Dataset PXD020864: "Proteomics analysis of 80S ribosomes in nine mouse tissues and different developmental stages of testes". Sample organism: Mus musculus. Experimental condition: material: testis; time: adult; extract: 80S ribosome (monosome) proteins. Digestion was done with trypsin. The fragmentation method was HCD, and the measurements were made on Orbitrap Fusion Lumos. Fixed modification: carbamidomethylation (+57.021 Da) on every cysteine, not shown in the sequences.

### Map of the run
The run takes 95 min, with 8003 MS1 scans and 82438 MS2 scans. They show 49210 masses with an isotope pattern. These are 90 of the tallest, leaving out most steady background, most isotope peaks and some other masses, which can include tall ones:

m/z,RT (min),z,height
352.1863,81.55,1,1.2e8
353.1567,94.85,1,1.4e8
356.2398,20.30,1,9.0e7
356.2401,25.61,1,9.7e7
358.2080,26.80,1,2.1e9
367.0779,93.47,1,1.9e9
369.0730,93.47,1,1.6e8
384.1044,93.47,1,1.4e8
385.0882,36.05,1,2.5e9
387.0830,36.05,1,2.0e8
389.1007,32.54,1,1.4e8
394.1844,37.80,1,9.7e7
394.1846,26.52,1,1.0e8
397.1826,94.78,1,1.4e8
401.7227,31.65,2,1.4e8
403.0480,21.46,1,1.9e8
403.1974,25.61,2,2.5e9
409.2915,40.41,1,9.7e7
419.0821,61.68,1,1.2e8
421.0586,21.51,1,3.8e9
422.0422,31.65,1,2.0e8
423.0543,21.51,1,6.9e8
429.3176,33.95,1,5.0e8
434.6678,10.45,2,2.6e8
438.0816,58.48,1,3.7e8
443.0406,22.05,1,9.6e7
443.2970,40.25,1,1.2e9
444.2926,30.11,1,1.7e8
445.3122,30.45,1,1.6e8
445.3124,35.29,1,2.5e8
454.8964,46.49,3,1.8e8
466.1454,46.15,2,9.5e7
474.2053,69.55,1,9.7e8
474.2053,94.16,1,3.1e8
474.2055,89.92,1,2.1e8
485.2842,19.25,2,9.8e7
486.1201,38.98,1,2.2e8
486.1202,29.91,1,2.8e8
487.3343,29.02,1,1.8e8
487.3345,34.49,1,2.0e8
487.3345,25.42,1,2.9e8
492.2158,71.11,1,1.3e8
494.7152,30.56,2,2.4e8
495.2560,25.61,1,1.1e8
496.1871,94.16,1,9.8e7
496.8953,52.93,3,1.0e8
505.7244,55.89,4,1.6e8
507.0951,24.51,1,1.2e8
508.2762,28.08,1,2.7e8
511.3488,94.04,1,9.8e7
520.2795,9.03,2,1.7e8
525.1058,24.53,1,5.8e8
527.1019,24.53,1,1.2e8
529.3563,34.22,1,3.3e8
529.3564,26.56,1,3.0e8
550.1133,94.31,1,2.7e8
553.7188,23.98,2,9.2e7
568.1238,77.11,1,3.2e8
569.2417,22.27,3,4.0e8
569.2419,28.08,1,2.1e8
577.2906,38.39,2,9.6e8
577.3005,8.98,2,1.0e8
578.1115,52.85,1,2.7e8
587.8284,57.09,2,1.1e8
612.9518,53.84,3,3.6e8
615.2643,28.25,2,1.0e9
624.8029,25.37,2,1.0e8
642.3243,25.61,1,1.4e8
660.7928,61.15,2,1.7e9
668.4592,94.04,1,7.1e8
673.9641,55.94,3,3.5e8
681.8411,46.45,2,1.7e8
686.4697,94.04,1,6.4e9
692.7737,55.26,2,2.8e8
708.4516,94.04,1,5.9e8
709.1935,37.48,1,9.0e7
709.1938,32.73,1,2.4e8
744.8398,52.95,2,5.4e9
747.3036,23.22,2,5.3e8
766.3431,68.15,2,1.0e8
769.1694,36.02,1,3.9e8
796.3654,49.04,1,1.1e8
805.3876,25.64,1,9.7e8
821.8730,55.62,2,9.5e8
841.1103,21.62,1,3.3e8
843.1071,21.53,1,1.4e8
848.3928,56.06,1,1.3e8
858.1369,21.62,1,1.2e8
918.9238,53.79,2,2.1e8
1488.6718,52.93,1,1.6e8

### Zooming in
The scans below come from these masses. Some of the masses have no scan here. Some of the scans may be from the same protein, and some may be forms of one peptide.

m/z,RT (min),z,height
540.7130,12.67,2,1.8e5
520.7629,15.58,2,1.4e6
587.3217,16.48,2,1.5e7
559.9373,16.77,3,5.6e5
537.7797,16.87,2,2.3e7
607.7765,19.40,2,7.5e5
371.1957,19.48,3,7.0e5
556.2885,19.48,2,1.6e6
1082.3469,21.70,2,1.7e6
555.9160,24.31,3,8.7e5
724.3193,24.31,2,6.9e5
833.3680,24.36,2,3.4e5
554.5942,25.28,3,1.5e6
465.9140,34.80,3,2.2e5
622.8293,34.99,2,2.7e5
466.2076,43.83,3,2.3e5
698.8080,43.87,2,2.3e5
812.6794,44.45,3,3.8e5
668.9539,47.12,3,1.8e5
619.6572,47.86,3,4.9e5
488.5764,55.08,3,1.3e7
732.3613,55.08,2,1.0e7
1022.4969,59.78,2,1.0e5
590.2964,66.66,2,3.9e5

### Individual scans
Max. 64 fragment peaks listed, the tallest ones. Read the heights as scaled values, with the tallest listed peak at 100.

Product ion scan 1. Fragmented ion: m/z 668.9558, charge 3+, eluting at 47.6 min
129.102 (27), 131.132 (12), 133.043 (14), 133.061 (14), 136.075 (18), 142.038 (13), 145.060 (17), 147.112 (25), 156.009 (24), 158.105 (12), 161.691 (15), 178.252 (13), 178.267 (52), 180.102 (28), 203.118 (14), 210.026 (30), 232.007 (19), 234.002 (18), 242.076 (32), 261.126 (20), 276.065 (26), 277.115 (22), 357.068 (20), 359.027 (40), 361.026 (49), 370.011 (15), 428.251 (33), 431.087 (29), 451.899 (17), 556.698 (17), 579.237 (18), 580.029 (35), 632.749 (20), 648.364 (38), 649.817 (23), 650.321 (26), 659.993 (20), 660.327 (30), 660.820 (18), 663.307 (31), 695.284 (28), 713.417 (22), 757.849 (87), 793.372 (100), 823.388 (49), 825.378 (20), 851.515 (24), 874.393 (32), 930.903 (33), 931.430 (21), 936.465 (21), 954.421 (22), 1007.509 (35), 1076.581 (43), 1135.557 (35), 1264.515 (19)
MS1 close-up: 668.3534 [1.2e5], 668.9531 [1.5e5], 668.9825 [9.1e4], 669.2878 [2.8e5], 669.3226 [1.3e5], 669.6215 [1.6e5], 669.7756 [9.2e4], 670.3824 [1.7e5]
Fragment matches:
147.11  y(1) +K
695.28  y(5)
823.39  y(6) +K
936.47  y(7) +L
1007.51  y(8) +A
1135.56  y(9) +Q
649.82  y(10)^2+ +Y
757.85  y(12)^2+ +SE
793.37  y(13)^2+ +A
930.90  y(15)^2+ +DC
145.06  b(2) +GS
129.10  y(1)-H2O
242.08  b(3)-H2O
133.04  immonium C(cam)
136.08  immonium Y
650.32  y(10)^2+ M+1
Best hit: GSDCASEYQALKECMQK (0.99)
Protein: Expressed sequence AU015836 (AU015836, B1ASY6)

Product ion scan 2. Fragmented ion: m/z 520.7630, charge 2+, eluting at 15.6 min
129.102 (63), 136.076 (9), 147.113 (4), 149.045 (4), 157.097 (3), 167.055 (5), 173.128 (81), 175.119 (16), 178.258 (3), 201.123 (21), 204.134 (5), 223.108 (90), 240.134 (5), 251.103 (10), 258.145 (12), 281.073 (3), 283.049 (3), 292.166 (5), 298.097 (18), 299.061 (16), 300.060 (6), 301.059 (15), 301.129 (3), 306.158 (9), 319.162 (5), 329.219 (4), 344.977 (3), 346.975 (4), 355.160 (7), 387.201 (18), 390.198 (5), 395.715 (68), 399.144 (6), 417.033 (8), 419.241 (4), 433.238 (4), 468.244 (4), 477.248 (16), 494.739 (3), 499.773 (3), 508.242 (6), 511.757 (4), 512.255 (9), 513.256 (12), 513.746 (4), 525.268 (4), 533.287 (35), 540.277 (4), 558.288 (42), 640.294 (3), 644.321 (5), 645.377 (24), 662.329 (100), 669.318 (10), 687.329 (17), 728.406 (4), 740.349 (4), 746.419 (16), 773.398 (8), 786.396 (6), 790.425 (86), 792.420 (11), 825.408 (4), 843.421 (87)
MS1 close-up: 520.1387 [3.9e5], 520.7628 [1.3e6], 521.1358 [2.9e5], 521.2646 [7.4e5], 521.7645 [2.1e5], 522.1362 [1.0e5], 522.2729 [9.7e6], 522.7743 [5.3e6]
Fragment matches:
175.12  y(1) +R
306.16  y(2) +M
419.24  y(3) +I
533.29  y(4) +N
662.33  y(5) +E
790.43  y(6) +K
395.72  y(6)^2+
477.25  y(7)^2+ +Y
251.10  b(2) +SY
508.24  b(4) +KE
644.32  y(5)-H2O
773.40  y(6)-NH3
387.20  y(6)-NH3^2+
468.24  y(7)-H2O^2+
223.11  a(2)
511.76  prec-H2O^2+
512.26  prec-NH3^2+
240.13  internal KE-H2O
258.15  internal KE
292.17  internal YK
136.08  immonium Y
Best hit: SYKENIMR (0.99)
Protein: UDP-glucuronosyltransferase 1A6 (Ugt1a6, Q64435) (or a close relative)

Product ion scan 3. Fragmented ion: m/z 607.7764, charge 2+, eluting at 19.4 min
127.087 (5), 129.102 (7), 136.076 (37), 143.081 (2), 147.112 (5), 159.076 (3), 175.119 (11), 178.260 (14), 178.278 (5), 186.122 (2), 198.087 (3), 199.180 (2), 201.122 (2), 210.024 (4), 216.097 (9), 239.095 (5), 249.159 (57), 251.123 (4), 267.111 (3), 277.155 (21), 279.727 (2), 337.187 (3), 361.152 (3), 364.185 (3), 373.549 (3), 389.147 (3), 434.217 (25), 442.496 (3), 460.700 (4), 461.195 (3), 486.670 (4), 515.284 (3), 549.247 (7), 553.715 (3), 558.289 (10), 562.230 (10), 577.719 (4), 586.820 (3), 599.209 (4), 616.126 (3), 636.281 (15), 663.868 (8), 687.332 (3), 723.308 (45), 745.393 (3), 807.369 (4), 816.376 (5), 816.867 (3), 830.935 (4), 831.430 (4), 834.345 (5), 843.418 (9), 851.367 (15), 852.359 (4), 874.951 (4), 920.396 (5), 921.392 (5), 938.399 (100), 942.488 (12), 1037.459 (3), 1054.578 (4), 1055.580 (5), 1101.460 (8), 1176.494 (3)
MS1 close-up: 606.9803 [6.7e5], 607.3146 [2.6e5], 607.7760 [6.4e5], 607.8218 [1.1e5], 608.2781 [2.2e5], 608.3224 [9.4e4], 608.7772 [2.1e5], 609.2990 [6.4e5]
Fragment matches:
175.12  y(1) +R
434.22  y(4) +GAM
549.25  y(5) +D
636.28  y(6) +S
723.31  y(7) +S
851.37  y(8) +Q
938.40  y(9) +S
1101.46  y(10) +Y
277.16  b(2) +LY
364.19  b(3) +S
834.35  y(8)-NH3
920.40  y(9)-H2O
460.70  y(9)-H2O^2+
461.20  y(9)-NH3^2+
249.16  a(2)
198.09  internal SQ-H2O
216.10  internal SQ
136.08  immonium Y
921.39  y(9)-H2O M+1
Best hit: LYSQSSDGAMR (0.99)
Protein: Immunity related GTPase cinema (Irgc, D3Z720)

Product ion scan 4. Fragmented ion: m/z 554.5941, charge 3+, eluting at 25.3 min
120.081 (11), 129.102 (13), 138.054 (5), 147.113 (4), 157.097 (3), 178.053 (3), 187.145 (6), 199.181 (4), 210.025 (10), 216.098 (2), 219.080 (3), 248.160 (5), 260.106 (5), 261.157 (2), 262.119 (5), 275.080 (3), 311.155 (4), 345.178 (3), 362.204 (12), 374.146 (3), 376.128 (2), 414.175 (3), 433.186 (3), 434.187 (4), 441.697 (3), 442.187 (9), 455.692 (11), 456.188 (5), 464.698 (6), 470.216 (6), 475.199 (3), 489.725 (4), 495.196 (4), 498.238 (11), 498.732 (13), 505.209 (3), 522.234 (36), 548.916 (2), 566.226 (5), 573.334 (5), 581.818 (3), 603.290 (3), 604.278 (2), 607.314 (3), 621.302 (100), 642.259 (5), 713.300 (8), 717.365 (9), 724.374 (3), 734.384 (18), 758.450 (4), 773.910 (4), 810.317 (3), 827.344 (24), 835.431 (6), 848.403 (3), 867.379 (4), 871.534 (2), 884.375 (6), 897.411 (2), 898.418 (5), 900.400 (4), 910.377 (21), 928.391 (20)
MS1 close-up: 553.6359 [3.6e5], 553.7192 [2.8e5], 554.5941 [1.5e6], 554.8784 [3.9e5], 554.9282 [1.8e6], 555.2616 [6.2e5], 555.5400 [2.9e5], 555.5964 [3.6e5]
Fragment matches:
147.11  y(1) +K
248.16  y(2) +T
362.20  y(3) +N
522.23  y(4) +C
621.30  y(5) +V
311.16  y(5)^2+
734.38  y(6) +I
835.43  y(7) +T
262.12  b(2) +FN
470.22  b(4) +AH
642.26  b(6) +GD
713.30  b(7) +A
827.34  b(8) +N
414.18  b(8)^2+
928.39  b(9) +T
464.70  b(9)^2+
129.10  y(1)-H2O
345.18  y(3)-NH3
505.21  y(4)-NH3
603.29  y(5)-H2O
604.28  y(5)-NH3
717.37  y(6)-NH3
810.32  b(8)-NH3
910.38  b(9)-H2O
455.69  b(9)-H2O^2+
456.19  b(9)-NH3^2+
900.40  a(9)
548.92  prec-NH3^3+
216.10  internal NT
260.11  internal VC
275.08  internal CN
374.15  internal VCN
376.13  internal CNT
475.20  internal VCNT
120.08  immonium F
Best hit: FNAHGDANTIVCNTK (0.99)
Protein: Galectin-1 (Lgals1, P16045)

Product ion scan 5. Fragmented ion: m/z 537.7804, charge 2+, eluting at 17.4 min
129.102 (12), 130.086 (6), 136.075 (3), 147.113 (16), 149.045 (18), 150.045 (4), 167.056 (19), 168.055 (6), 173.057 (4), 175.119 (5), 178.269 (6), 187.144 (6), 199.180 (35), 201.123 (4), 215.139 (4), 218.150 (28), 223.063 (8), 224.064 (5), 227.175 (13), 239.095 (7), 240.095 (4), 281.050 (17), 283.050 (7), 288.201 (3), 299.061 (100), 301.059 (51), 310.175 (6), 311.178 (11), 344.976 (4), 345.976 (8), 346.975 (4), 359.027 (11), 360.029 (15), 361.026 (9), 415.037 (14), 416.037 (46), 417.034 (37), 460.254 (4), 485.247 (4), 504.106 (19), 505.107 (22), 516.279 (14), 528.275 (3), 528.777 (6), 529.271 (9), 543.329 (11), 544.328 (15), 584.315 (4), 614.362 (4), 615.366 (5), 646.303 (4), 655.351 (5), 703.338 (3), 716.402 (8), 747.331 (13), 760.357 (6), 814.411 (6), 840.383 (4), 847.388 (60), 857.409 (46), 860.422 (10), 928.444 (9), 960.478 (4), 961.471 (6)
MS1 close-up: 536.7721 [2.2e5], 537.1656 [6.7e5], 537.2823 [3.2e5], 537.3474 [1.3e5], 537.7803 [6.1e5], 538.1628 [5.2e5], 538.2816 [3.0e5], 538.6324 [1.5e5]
Fragment matches:
147.11  y(1) +K
218.15  y(2) +A
485.25  b(4)
584.32  b(5) +V
655.35  b(6) +A
857.41  b(8) +SD
928.44  b(9) +A
129.10  y(1)-H2O
130.09  y(1)-NH3
201.12  y(2)-NH3
840.38  b(8)-NH3
528.78  prec-H2O^2+
529.27  prec-NH3^2+
Best hit: (carb)-VRGEVASDAK (0.60)
Protein: Galectin-1 (Lgals1, P16045), if the peptide is right

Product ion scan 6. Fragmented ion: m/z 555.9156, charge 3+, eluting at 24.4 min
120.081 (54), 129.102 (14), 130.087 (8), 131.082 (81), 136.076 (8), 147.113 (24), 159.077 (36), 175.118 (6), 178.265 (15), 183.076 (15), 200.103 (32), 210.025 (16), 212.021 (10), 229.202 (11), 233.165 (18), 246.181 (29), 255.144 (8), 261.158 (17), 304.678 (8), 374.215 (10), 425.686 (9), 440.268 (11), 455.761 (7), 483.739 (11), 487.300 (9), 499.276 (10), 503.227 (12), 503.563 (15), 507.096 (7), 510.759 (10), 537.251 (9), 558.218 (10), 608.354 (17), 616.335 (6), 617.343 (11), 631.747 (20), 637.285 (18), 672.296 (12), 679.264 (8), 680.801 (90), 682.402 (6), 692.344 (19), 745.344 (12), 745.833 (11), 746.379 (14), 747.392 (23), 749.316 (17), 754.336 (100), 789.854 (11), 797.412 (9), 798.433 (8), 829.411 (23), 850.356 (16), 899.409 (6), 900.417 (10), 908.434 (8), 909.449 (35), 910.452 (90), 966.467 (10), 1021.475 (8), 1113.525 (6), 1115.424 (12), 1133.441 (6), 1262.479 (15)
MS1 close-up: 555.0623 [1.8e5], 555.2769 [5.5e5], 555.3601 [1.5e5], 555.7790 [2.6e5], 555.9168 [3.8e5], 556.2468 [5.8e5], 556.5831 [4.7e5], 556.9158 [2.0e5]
Fragment matches:
147.11  y(1) +K
246.18  y(2) +V
692.34  y(6)
829.41  y(7) +H
966.47  y(8) +H
483.74  y(8)^2+
1113.53  y(9) +F
637.29  y(10)^2+ +C
680.80  y(11)^2+ +S
754.34  y(12)^2+ +F
503.23  y(12)^3+
789.85  y(13)^2+ +A
159.08  b(2) +SA
129.10  y(1)-H2O
130.09  y(1)-NH3
672.30  y(11)-NH3^2+
131.08  a(2)
120.08  immonium F
503.56  y(12)^3+ M+1
Best hit: SAFSCFHHSTEEVK (0.99)
Protein: Expressed sequence AU015836 (AU015836, B1ASY6)

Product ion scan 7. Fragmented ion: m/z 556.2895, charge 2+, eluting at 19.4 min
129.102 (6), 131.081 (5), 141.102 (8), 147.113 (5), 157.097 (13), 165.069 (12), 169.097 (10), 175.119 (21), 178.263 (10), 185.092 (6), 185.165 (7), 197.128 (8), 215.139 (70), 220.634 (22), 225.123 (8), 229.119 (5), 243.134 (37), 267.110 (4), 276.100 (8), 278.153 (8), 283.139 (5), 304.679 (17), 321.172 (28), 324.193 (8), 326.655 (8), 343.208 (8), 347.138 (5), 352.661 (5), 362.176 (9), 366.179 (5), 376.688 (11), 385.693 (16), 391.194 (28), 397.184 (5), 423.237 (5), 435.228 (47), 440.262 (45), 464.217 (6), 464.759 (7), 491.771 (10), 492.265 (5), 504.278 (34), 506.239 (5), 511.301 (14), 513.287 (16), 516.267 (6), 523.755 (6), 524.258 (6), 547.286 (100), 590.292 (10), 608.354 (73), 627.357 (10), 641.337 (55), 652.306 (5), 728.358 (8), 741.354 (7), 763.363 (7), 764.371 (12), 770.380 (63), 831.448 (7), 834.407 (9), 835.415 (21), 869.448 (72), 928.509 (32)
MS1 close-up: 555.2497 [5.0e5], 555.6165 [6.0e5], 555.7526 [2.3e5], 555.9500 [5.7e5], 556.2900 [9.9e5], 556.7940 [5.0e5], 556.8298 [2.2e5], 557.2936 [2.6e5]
Fragment matches:
175.12  y(1) +R
391.19  y(3) +SE
504.28  y(4) +L
641.34  y(5) +H
321.17  y(5)^2+
770.38  y(6) +E
385.69  y(6)^2+
869.45  y(7) +V
435.23  y(7)^2+
491.77  y(8)^2+ +I
243.13  b(2) +EI
376.69  y(6)-H2O^2+
225.12  b(2)-H2O
324.19  b(3)-H2O
590.29  b(5)-H2O
215.14  a(2)
547.29  prec-H2O^2+
229.12  internal VE
267.11  internal EH
366.18  internal VEH
Best hit: EIVEHLSER (0.99)
Protein: UDP-glucuronosyltransferase 1A6 (Ugt1a6, Q64435)
Apparently also in the isolation window: M(ox)QAGEIGEMK [z=2] - y(1) 147.11, b(2) 276.10, y(2) 278.15, b(3) 347.14, y(4) 464.22, y(7) 763.36, y(8) 834.41

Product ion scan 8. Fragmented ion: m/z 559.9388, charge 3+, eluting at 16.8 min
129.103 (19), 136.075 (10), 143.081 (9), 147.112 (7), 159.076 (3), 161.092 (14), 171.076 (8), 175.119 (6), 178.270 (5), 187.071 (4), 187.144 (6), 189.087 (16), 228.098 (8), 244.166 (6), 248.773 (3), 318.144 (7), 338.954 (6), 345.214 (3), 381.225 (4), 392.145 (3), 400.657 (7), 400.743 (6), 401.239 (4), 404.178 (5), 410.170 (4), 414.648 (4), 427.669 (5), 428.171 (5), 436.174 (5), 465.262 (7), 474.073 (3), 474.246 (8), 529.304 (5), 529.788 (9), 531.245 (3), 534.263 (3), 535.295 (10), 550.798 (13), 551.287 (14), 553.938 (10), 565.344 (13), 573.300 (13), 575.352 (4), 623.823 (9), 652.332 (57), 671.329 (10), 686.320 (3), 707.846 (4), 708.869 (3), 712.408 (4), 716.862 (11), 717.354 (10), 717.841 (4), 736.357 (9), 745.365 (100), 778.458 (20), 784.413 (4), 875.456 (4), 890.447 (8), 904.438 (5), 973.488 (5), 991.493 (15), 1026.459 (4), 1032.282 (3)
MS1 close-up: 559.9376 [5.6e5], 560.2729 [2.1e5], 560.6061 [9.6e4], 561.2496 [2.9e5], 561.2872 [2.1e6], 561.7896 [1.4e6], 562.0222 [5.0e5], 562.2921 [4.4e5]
Fragment matches:
175.12  y(1) +R
400.74  y(7)^2+
465.26  y(8)^2+ +E
529.79  y(9)^2+ +E
573.30  y(10)^2+ +S
623.82  y(11)^2+ +T
652.33  y(12)^2+ +G
716.86  y(13)^2+ +E
745.37  y(14)^2+ +G
189.09  b(2) +ST
712.41  y(6)-NH3
707.85  y(13)-H2O^2+
736.36  y(14)-H2O^2+
171.08  b(2)-H2O
228.10  b(3)-H2O
161.09  a(2)
553.94  prec-H2O^3+
159.08  internal TG
187.07  internal GE
Best hit: STGEGTSEEAPLSTRR (0.99)
Protein: Immunity related GTPase cinema (Irgc, D3Z720)

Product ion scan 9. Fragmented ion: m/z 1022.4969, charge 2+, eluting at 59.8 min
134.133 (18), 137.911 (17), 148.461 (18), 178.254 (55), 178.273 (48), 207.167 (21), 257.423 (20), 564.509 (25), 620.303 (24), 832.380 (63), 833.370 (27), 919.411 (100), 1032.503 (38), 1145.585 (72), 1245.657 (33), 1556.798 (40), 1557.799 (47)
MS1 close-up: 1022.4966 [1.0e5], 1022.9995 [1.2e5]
Fragment matches:
620.30  y(6)
832.38  y(8) +PD
919.41  y(9) +S
1032.50  y(10) +L
1145.59  y(11) +L
1556.80  y(15)
1557.80  y(15) M+1
Best hit: ESGVDPSQVLLSPDSSEAAR (0.90)
Protein: Sperm-associated antigen 1 (Spag1, Q80ZX8)

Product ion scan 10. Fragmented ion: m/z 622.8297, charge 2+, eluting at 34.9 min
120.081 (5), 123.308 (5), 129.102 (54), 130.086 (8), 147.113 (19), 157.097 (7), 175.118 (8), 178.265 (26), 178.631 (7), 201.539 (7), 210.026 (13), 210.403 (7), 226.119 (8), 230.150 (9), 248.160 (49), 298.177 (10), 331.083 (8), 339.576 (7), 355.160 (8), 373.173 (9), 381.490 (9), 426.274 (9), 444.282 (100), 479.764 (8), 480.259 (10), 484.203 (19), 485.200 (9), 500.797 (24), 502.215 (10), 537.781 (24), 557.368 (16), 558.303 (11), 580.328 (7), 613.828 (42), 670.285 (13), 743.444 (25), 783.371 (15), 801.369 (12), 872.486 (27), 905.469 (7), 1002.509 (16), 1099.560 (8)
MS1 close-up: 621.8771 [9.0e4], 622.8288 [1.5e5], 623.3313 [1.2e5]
Fragment matches:
147.11  y(1) +K
248.16  y(2) +T
444.28  y(4) +PV
557.37  y(5) +I
743.44  y(6) +W
872.49  y(7) +E
500.80  y(8)^2+ +K
558.30  y(9)^2+ +D
373.17  b(3) +EDK
502.22  b(4) +E
801.37  b(6) +WI
129.10  y(1)-H2O
130.09  y(1)-NH3
230.15  y(2)-H2O
426.27  y(4)-H2O
355.16  b(3)-H2O
484.20  b(4)-H2O
670.29  b(5)-H2O
783.37  b(6)-H2O
613.83  prec-H2O^2+
298.18  internal PVT
Best hit: EDKEWIPVTK (0.99)
Protein: Small ribosomal subunit protein uS5 (Rps2, P25444)

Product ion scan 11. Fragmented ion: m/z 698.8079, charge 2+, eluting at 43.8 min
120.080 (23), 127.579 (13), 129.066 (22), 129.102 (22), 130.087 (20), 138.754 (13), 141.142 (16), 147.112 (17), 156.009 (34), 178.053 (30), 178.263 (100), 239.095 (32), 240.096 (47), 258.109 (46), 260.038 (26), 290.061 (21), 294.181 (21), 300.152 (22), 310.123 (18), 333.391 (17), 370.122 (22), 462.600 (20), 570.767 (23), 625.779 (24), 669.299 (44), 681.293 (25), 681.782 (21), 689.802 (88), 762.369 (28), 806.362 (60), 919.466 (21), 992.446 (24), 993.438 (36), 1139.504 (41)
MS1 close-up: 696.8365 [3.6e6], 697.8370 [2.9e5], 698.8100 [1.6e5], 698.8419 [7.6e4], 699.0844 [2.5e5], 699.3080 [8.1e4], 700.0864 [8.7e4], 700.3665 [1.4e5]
Fragment matches:
147.11  y(1) +K
294.18  y(2) +F
669.30  y(5) +NTC
806.36  y(6) +H
992.45  y(7) +W
1139.50  y(8) +F
258.11  b(2) +EQ
129.10  y(1)-H2O
130.09  y(1)-NH3
625.78  y(9)-NH3^2+
240.10  b(2)-H2O
689.80  prec-H2O^2+
120.08  immonium F
Best hit: EQFWHNTCFK (0.99)
Protein: Four and a half LIM domains 4 (Fhl4, Q8CDC8)

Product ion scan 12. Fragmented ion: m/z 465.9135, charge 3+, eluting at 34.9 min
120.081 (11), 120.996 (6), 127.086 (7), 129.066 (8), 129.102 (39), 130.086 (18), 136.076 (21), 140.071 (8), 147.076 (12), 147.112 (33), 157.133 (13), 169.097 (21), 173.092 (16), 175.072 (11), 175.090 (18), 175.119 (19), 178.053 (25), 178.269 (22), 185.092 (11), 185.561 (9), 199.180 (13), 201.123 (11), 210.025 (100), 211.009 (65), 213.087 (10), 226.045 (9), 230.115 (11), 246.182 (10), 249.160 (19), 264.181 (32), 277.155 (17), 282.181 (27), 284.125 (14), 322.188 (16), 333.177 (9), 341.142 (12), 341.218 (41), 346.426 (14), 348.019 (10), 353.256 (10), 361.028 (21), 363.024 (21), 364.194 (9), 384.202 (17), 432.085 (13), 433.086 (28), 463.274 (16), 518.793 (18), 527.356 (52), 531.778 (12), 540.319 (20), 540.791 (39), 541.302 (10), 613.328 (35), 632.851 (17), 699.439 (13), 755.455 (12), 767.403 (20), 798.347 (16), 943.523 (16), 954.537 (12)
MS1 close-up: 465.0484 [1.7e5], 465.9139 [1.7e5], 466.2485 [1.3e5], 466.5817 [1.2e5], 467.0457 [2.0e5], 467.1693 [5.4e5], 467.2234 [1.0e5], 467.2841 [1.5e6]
Fragment matches:
147.11  y(1) +K
246.18  y(2) +V
527.36  y(5) +PAL
264.18  y(5)^2+
699.44  y(7) +TA
943.52  y(9) +ED
540.79  y(10)^2+ +H
632.85  y(12)^2+ +AL
798.35  b(7)
129.10  y(1)-H2O
130.09  y(1)-NH3
341.22  y(7)-H2O^2+
531.78  y(10)-H2O^2+
175.09  a(2)
282.18  internal PAL
322.19  internal ALH
Best hit: MALHEDTAPALVK (0.99)
Protein: SH3 domain-containing protein 21 (Sh3d21, Q7TSG5)

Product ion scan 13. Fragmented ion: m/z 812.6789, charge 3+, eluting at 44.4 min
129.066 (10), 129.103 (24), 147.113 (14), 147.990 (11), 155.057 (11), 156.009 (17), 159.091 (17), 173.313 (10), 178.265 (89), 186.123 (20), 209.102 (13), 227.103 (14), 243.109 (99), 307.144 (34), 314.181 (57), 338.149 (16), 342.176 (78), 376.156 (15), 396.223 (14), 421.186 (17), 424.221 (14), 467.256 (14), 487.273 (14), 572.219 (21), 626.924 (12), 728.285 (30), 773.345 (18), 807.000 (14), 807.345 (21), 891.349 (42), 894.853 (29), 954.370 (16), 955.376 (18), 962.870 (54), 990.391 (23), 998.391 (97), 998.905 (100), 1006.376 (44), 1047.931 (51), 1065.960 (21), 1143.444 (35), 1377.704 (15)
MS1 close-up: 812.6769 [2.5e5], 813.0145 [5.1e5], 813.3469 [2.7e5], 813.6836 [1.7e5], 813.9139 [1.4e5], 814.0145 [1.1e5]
Fragment matches:
147.11  y(1) +K
307.14  y(2) +C
421.19  y(3) +N
728.29  y(5) +CF
891.35  y(6) +Y
1006.38  y(7) +D
1143.44  y(8) +H
572.22  y(8)^2+
962.87  y(14)^2+
998.39  y(15)^2+ +A
1047.93  y(16)^2+ +V
129.07  b(2) +GA
243.11  b(3) +N
342.18  b(4) +V
773.35  b(14)^2+
129.10  y(1)-H2O
954.37  y(14)-NH3^2+
424.22  b(5)-NH3
314.18  a(4)
807.00  prec-NH3^3+
209.10  internal AH
338.15  internal AHE
159.09  immonium W
Best hit: GANVVAHEQNSWHDYCFNCK (0.99)
Protein: Four and a half LIM domains 4 (Fhl4, Q8CDC8)

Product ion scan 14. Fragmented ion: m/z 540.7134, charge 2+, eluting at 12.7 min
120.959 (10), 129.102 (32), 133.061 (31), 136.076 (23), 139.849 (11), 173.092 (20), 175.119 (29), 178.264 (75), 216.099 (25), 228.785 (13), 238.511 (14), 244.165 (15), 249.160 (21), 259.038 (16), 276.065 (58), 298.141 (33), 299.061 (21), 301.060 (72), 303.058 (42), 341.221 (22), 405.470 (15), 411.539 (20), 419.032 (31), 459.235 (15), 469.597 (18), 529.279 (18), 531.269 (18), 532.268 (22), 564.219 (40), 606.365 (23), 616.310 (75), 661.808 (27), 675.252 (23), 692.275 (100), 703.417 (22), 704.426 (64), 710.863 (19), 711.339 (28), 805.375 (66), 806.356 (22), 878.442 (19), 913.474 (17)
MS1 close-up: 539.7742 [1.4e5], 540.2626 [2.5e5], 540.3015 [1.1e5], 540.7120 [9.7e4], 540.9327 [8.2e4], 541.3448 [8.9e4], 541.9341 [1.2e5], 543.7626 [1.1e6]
Fragment matches:
175.12  y(1) +R
564.22  y(4) +DCN
692.28  y(5) +Q
276.07  b(2) +DC
675.25  y(5)-NH3
Best hit: DCIQDCNR (0.98)
Protein: Sperm-associated antigen 1 (Spag1, Q80ZX8)

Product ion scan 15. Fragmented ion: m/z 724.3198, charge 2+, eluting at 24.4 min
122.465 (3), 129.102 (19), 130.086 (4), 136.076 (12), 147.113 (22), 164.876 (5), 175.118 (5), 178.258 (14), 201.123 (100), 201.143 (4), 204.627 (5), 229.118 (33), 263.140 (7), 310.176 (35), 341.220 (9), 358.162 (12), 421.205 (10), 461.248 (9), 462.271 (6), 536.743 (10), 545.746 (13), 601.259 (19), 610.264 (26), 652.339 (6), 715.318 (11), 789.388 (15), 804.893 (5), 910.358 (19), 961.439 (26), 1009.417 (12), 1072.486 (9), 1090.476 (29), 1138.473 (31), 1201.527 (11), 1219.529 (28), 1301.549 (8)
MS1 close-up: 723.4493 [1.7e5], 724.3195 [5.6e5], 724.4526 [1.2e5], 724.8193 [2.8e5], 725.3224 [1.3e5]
Fragment matches:
147.11  y(1) +K
310.18  y(2) +Y
652.34  y(5) +NVE
789.39  y(6) +H
961.44  y(8) +GD
1090.48  y(9) +E
545.75  y(9)^2+
1219.53  y(10) +E
610.26  y(10)^2+
229.12  b(2) +DI
358.16  b(3) +E
910.36  b(8)
1009.42  b(9) +V
1138.47  b(10) +E
1301.55  b(11) +Y
129.10  y(1)-H2O
130.09  y(1)-NH3
421.21  y(3)-H2O
1072.49  y(9)-H2O
536.74  y(9)-H2O^2+
1201.53  y(10)-H2O
601.26  y(10)-H2O^2+
201.12  a(2)
715.32  prec-H2O^2+
136.08  immonium Y
Best hit: DIEEGDHNVEYK (0.99)
Protein: Four and a half LIM domains 4 (Fhl4, Q8CDC8)

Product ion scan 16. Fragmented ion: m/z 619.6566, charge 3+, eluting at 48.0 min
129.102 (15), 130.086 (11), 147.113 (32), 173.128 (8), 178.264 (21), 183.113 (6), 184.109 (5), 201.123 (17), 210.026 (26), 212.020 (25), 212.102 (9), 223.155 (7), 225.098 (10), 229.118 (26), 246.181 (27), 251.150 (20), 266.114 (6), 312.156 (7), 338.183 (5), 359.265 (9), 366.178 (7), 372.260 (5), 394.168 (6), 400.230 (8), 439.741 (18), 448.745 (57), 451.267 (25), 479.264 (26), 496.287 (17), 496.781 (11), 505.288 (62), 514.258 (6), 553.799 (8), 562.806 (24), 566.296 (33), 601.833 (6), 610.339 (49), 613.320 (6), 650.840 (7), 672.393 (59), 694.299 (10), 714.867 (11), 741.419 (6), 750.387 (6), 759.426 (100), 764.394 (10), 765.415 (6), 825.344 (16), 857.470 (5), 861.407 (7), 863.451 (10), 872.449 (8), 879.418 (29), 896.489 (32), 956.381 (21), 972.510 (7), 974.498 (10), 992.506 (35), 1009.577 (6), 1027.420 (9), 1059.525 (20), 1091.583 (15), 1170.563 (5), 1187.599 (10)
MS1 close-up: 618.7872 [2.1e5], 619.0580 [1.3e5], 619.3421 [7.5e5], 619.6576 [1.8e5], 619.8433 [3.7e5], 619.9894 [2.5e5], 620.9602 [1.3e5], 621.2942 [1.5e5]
Fragment matches:
147.11  y(1) +K
372.26  y(3) +PK
857.47  y(7)
972.51  y(8) +D
1059.53  y(9) +S
1187.60  y(10) +Q
650.84  y(11)^2+ +I
714.87  y(13)^2+ +GA
764.39  y(14)^2+ +V
872.45  y(16)^2+ +SE
201.12  b(2) +LS
129.10  y(1)-H2O
130.09  y(1)-NH3
1170.56  y(10)-NH3
863.45  y(16)-H2O^2+
183.11  b(2)-H2O
312.16  b(3)-H2O
173.13  a(2)
Best hit: LSEVGAIQSDLEENPKK (0.99)
Protein: Phosducin-like protein 2 (Pdcl2, Q78Y63)
Apparently also in the isolation window: NPAMMQEMMR [z=2] - b(2) 212.10, y(5) 694.30, y(6) 825.34, y(7) 956.38, y(8) 1027.42

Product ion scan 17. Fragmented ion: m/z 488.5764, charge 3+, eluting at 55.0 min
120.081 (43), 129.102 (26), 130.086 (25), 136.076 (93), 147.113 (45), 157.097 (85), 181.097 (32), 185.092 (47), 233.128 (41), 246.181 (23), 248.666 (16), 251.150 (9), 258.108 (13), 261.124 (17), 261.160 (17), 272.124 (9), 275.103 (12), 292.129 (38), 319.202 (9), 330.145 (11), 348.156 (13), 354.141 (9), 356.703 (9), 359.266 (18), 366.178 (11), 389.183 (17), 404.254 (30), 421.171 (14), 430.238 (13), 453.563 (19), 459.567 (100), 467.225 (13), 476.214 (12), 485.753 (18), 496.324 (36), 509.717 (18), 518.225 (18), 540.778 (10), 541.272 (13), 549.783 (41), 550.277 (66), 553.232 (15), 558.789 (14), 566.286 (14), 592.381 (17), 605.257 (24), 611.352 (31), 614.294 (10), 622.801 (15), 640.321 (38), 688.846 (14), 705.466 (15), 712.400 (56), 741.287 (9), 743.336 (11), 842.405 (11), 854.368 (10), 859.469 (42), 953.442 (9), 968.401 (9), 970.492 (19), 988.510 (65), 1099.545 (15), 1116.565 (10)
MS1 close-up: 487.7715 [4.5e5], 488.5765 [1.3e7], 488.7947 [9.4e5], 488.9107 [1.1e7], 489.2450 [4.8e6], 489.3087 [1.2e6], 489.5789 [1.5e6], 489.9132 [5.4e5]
Fragment matches:
147.11  y(1) +K
246.18  y(2) +V
359.27  y(3) +L
496.32  y(4) +H
248.67  y(4)^2+
611.35  y(5) +D
712.40  y(6) +T
356.70  y(6)^2+
859.47  y(7) +F
430.24  y(7)^2+
988.51  y(8) +E
1116.57  y(9) +Q
558.79  y(9)^2+
640.32  y(10)^2+ +Y
688.85  y(11)^2+ +P
459.57  y(11)^3+
185.09  b(2) +SP
348.16  b(3) +Y
476.21  b(4) +Q
605.26  b(5) +E
968.40  b(8) +FTD
553.23  b(9)^2+ +H
129.10  y(1)-H2O
130.09  y(1)-NH3
970.49  y(8)-H2O
485.75  y(8)-H2O^2+
1099.55  y(9)-NH3
549.78  y(9)-H2O^2+
550.28  y(9)-NH3^2+
330.15  b(3)-H2O
157.10  a(2)
233.13  internal PY-CO
251.15  internal HL
258.11  internal QE
261.12  internal PY
292.13  internal YQ
354.14  internal TDH
366.18  internal DHL
389.18  internal PYQ
421.17  internal YQE
467.23  internal TDHL
518.23  internal PYQE
120.08  immonium F
136.08  immonium Y
Best hit: SPYQEFTDHLVK (0.99)
Protein: Small ribosomal subunit protein uS5 (Rps2, P25444)

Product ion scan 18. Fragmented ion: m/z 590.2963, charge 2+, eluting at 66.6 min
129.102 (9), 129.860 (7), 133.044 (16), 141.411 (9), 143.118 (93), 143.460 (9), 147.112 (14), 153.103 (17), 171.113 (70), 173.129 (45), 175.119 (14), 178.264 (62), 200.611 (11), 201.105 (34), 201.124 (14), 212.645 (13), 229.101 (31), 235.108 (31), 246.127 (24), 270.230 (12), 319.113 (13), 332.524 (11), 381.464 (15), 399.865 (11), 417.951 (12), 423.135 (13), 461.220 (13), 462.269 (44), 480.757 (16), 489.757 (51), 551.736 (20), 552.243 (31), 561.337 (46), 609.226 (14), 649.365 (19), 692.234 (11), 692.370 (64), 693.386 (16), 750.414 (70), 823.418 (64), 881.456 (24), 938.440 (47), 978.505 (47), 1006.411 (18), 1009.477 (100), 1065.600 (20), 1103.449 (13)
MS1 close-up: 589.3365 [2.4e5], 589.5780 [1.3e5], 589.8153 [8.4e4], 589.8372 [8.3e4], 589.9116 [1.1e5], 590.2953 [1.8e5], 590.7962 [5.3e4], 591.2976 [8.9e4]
Fragment matches:
175.12  y(1) +R
462.27  y(4) +SSI
561.34  y(5) +V
692.37  y(6) +M
823.42  y(7) +M
938.44  y(8) +D
1009.48  y(9) +A
171.11  b(2) +GI
461.22  y(8)-NH3^2+
153.10  b(2)-H2O
143.12  a(2)
173.13  internal SI-CO
201.12  internal SI
Best hit: GIADMMVSSIR (0.99)
Protein: Phosducin-like protein 2 (Pdcl2, Q78Y63)

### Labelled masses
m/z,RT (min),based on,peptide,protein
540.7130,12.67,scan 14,DCIQDCNR,Spag1
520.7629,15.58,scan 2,SYKENIMR,Ugt1a6 (or a close relative)
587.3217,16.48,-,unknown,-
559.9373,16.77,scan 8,STGEGTSEEAPLSTRR,Irgc
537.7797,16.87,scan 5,(carb)-VRGEVASDAK (uncertain),"Lgals1, if the peptide is right"
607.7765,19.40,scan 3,LYSQSSDGAMR,Irgc
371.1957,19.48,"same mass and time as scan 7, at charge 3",EIVEHLSER,Ugt1a6
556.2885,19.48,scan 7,EIVEHLSER,Ugt1a6
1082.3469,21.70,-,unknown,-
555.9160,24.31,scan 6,SAFSCFHHSTEEVK,Expressed sequence AU015836 (B1ASY6)
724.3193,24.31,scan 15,DIEEGDHNVEYK,Fhl4
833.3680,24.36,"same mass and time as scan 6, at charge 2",SAFSCFHHSTEEVK,Expressed sequence AU015836 (B1ASY6)
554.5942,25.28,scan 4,FNAHGDANTIVCNTK,Lgals1
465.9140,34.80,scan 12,MALHEDTAPALVK,Sh3d21
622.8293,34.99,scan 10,EDKEWIPVTK,Rps2
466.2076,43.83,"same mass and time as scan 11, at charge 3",EQFWHNTCFK,Fhl4
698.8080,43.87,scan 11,EQFWHNTCFK,Fhl4
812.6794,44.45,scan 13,GANVVAHEQNSWHDYCFNCK,Fhl4
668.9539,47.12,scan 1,GSDCASEYQALKECMQK,Expressed sequence AU015836 (B1ASY6)
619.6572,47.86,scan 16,LSEVGAIQSDLEENPKK,Pdcl2
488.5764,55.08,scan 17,SPYQEFTDHLVK,Rps2
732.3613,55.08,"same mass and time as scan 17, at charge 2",SPYQEFTDHLVK,Rps2
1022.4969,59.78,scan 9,ESGVDPSQVLLSPDSSEAAR,Spag1
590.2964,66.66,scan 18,GIADMMVSSIR,Pdcl2

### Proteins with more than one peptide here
- Scans 1 and 6: 2 peptides of Expressed sequence AU015836 (AU015836, B1ASY6). These scans cover residues 70-100 of its 285 residues.
- Scans 2 and 7: 2 peptides of UDP-glucuronosyltransferase 1A6 (Ugt1a6, Q64435). These scans cover residues 44-52 and 433-440 of its 531 residues. 1 of the peptides could also come from a close relative.
- Scans 3 and 8: 2 peptides of Immunity related GTPase cinema (Irgc, D3Z720). These scans cover residues 344-354 and 426-441 of its 463 residues.
- Scans 9 and 14: 2 peptides of Sperm-associated antigen 1 (Spag1, Q80ZX8). These scans cover residues 490-497 and 692-711 of its 901 residues.
- Scans 10 and 17: 2 peptides of Small ribosomal subunit protein uS5 (Rps2, P25444). These scans cover residues 56-65 and 264-275 of its 293 residues.
- Scans 11, 13 and 15: 3 peptides of Four and a half LIM domains 4 (Fhl4, Q8CDC8). These scans cover residues 57-66, 106-117 and 233-252 of its 279 residues.
- Scans 16 and 18: 2 peptides of Phosducin-like protein 2 (Pdcl2, Q78Y63). These scans cover residues 196-223 of its 240 residues.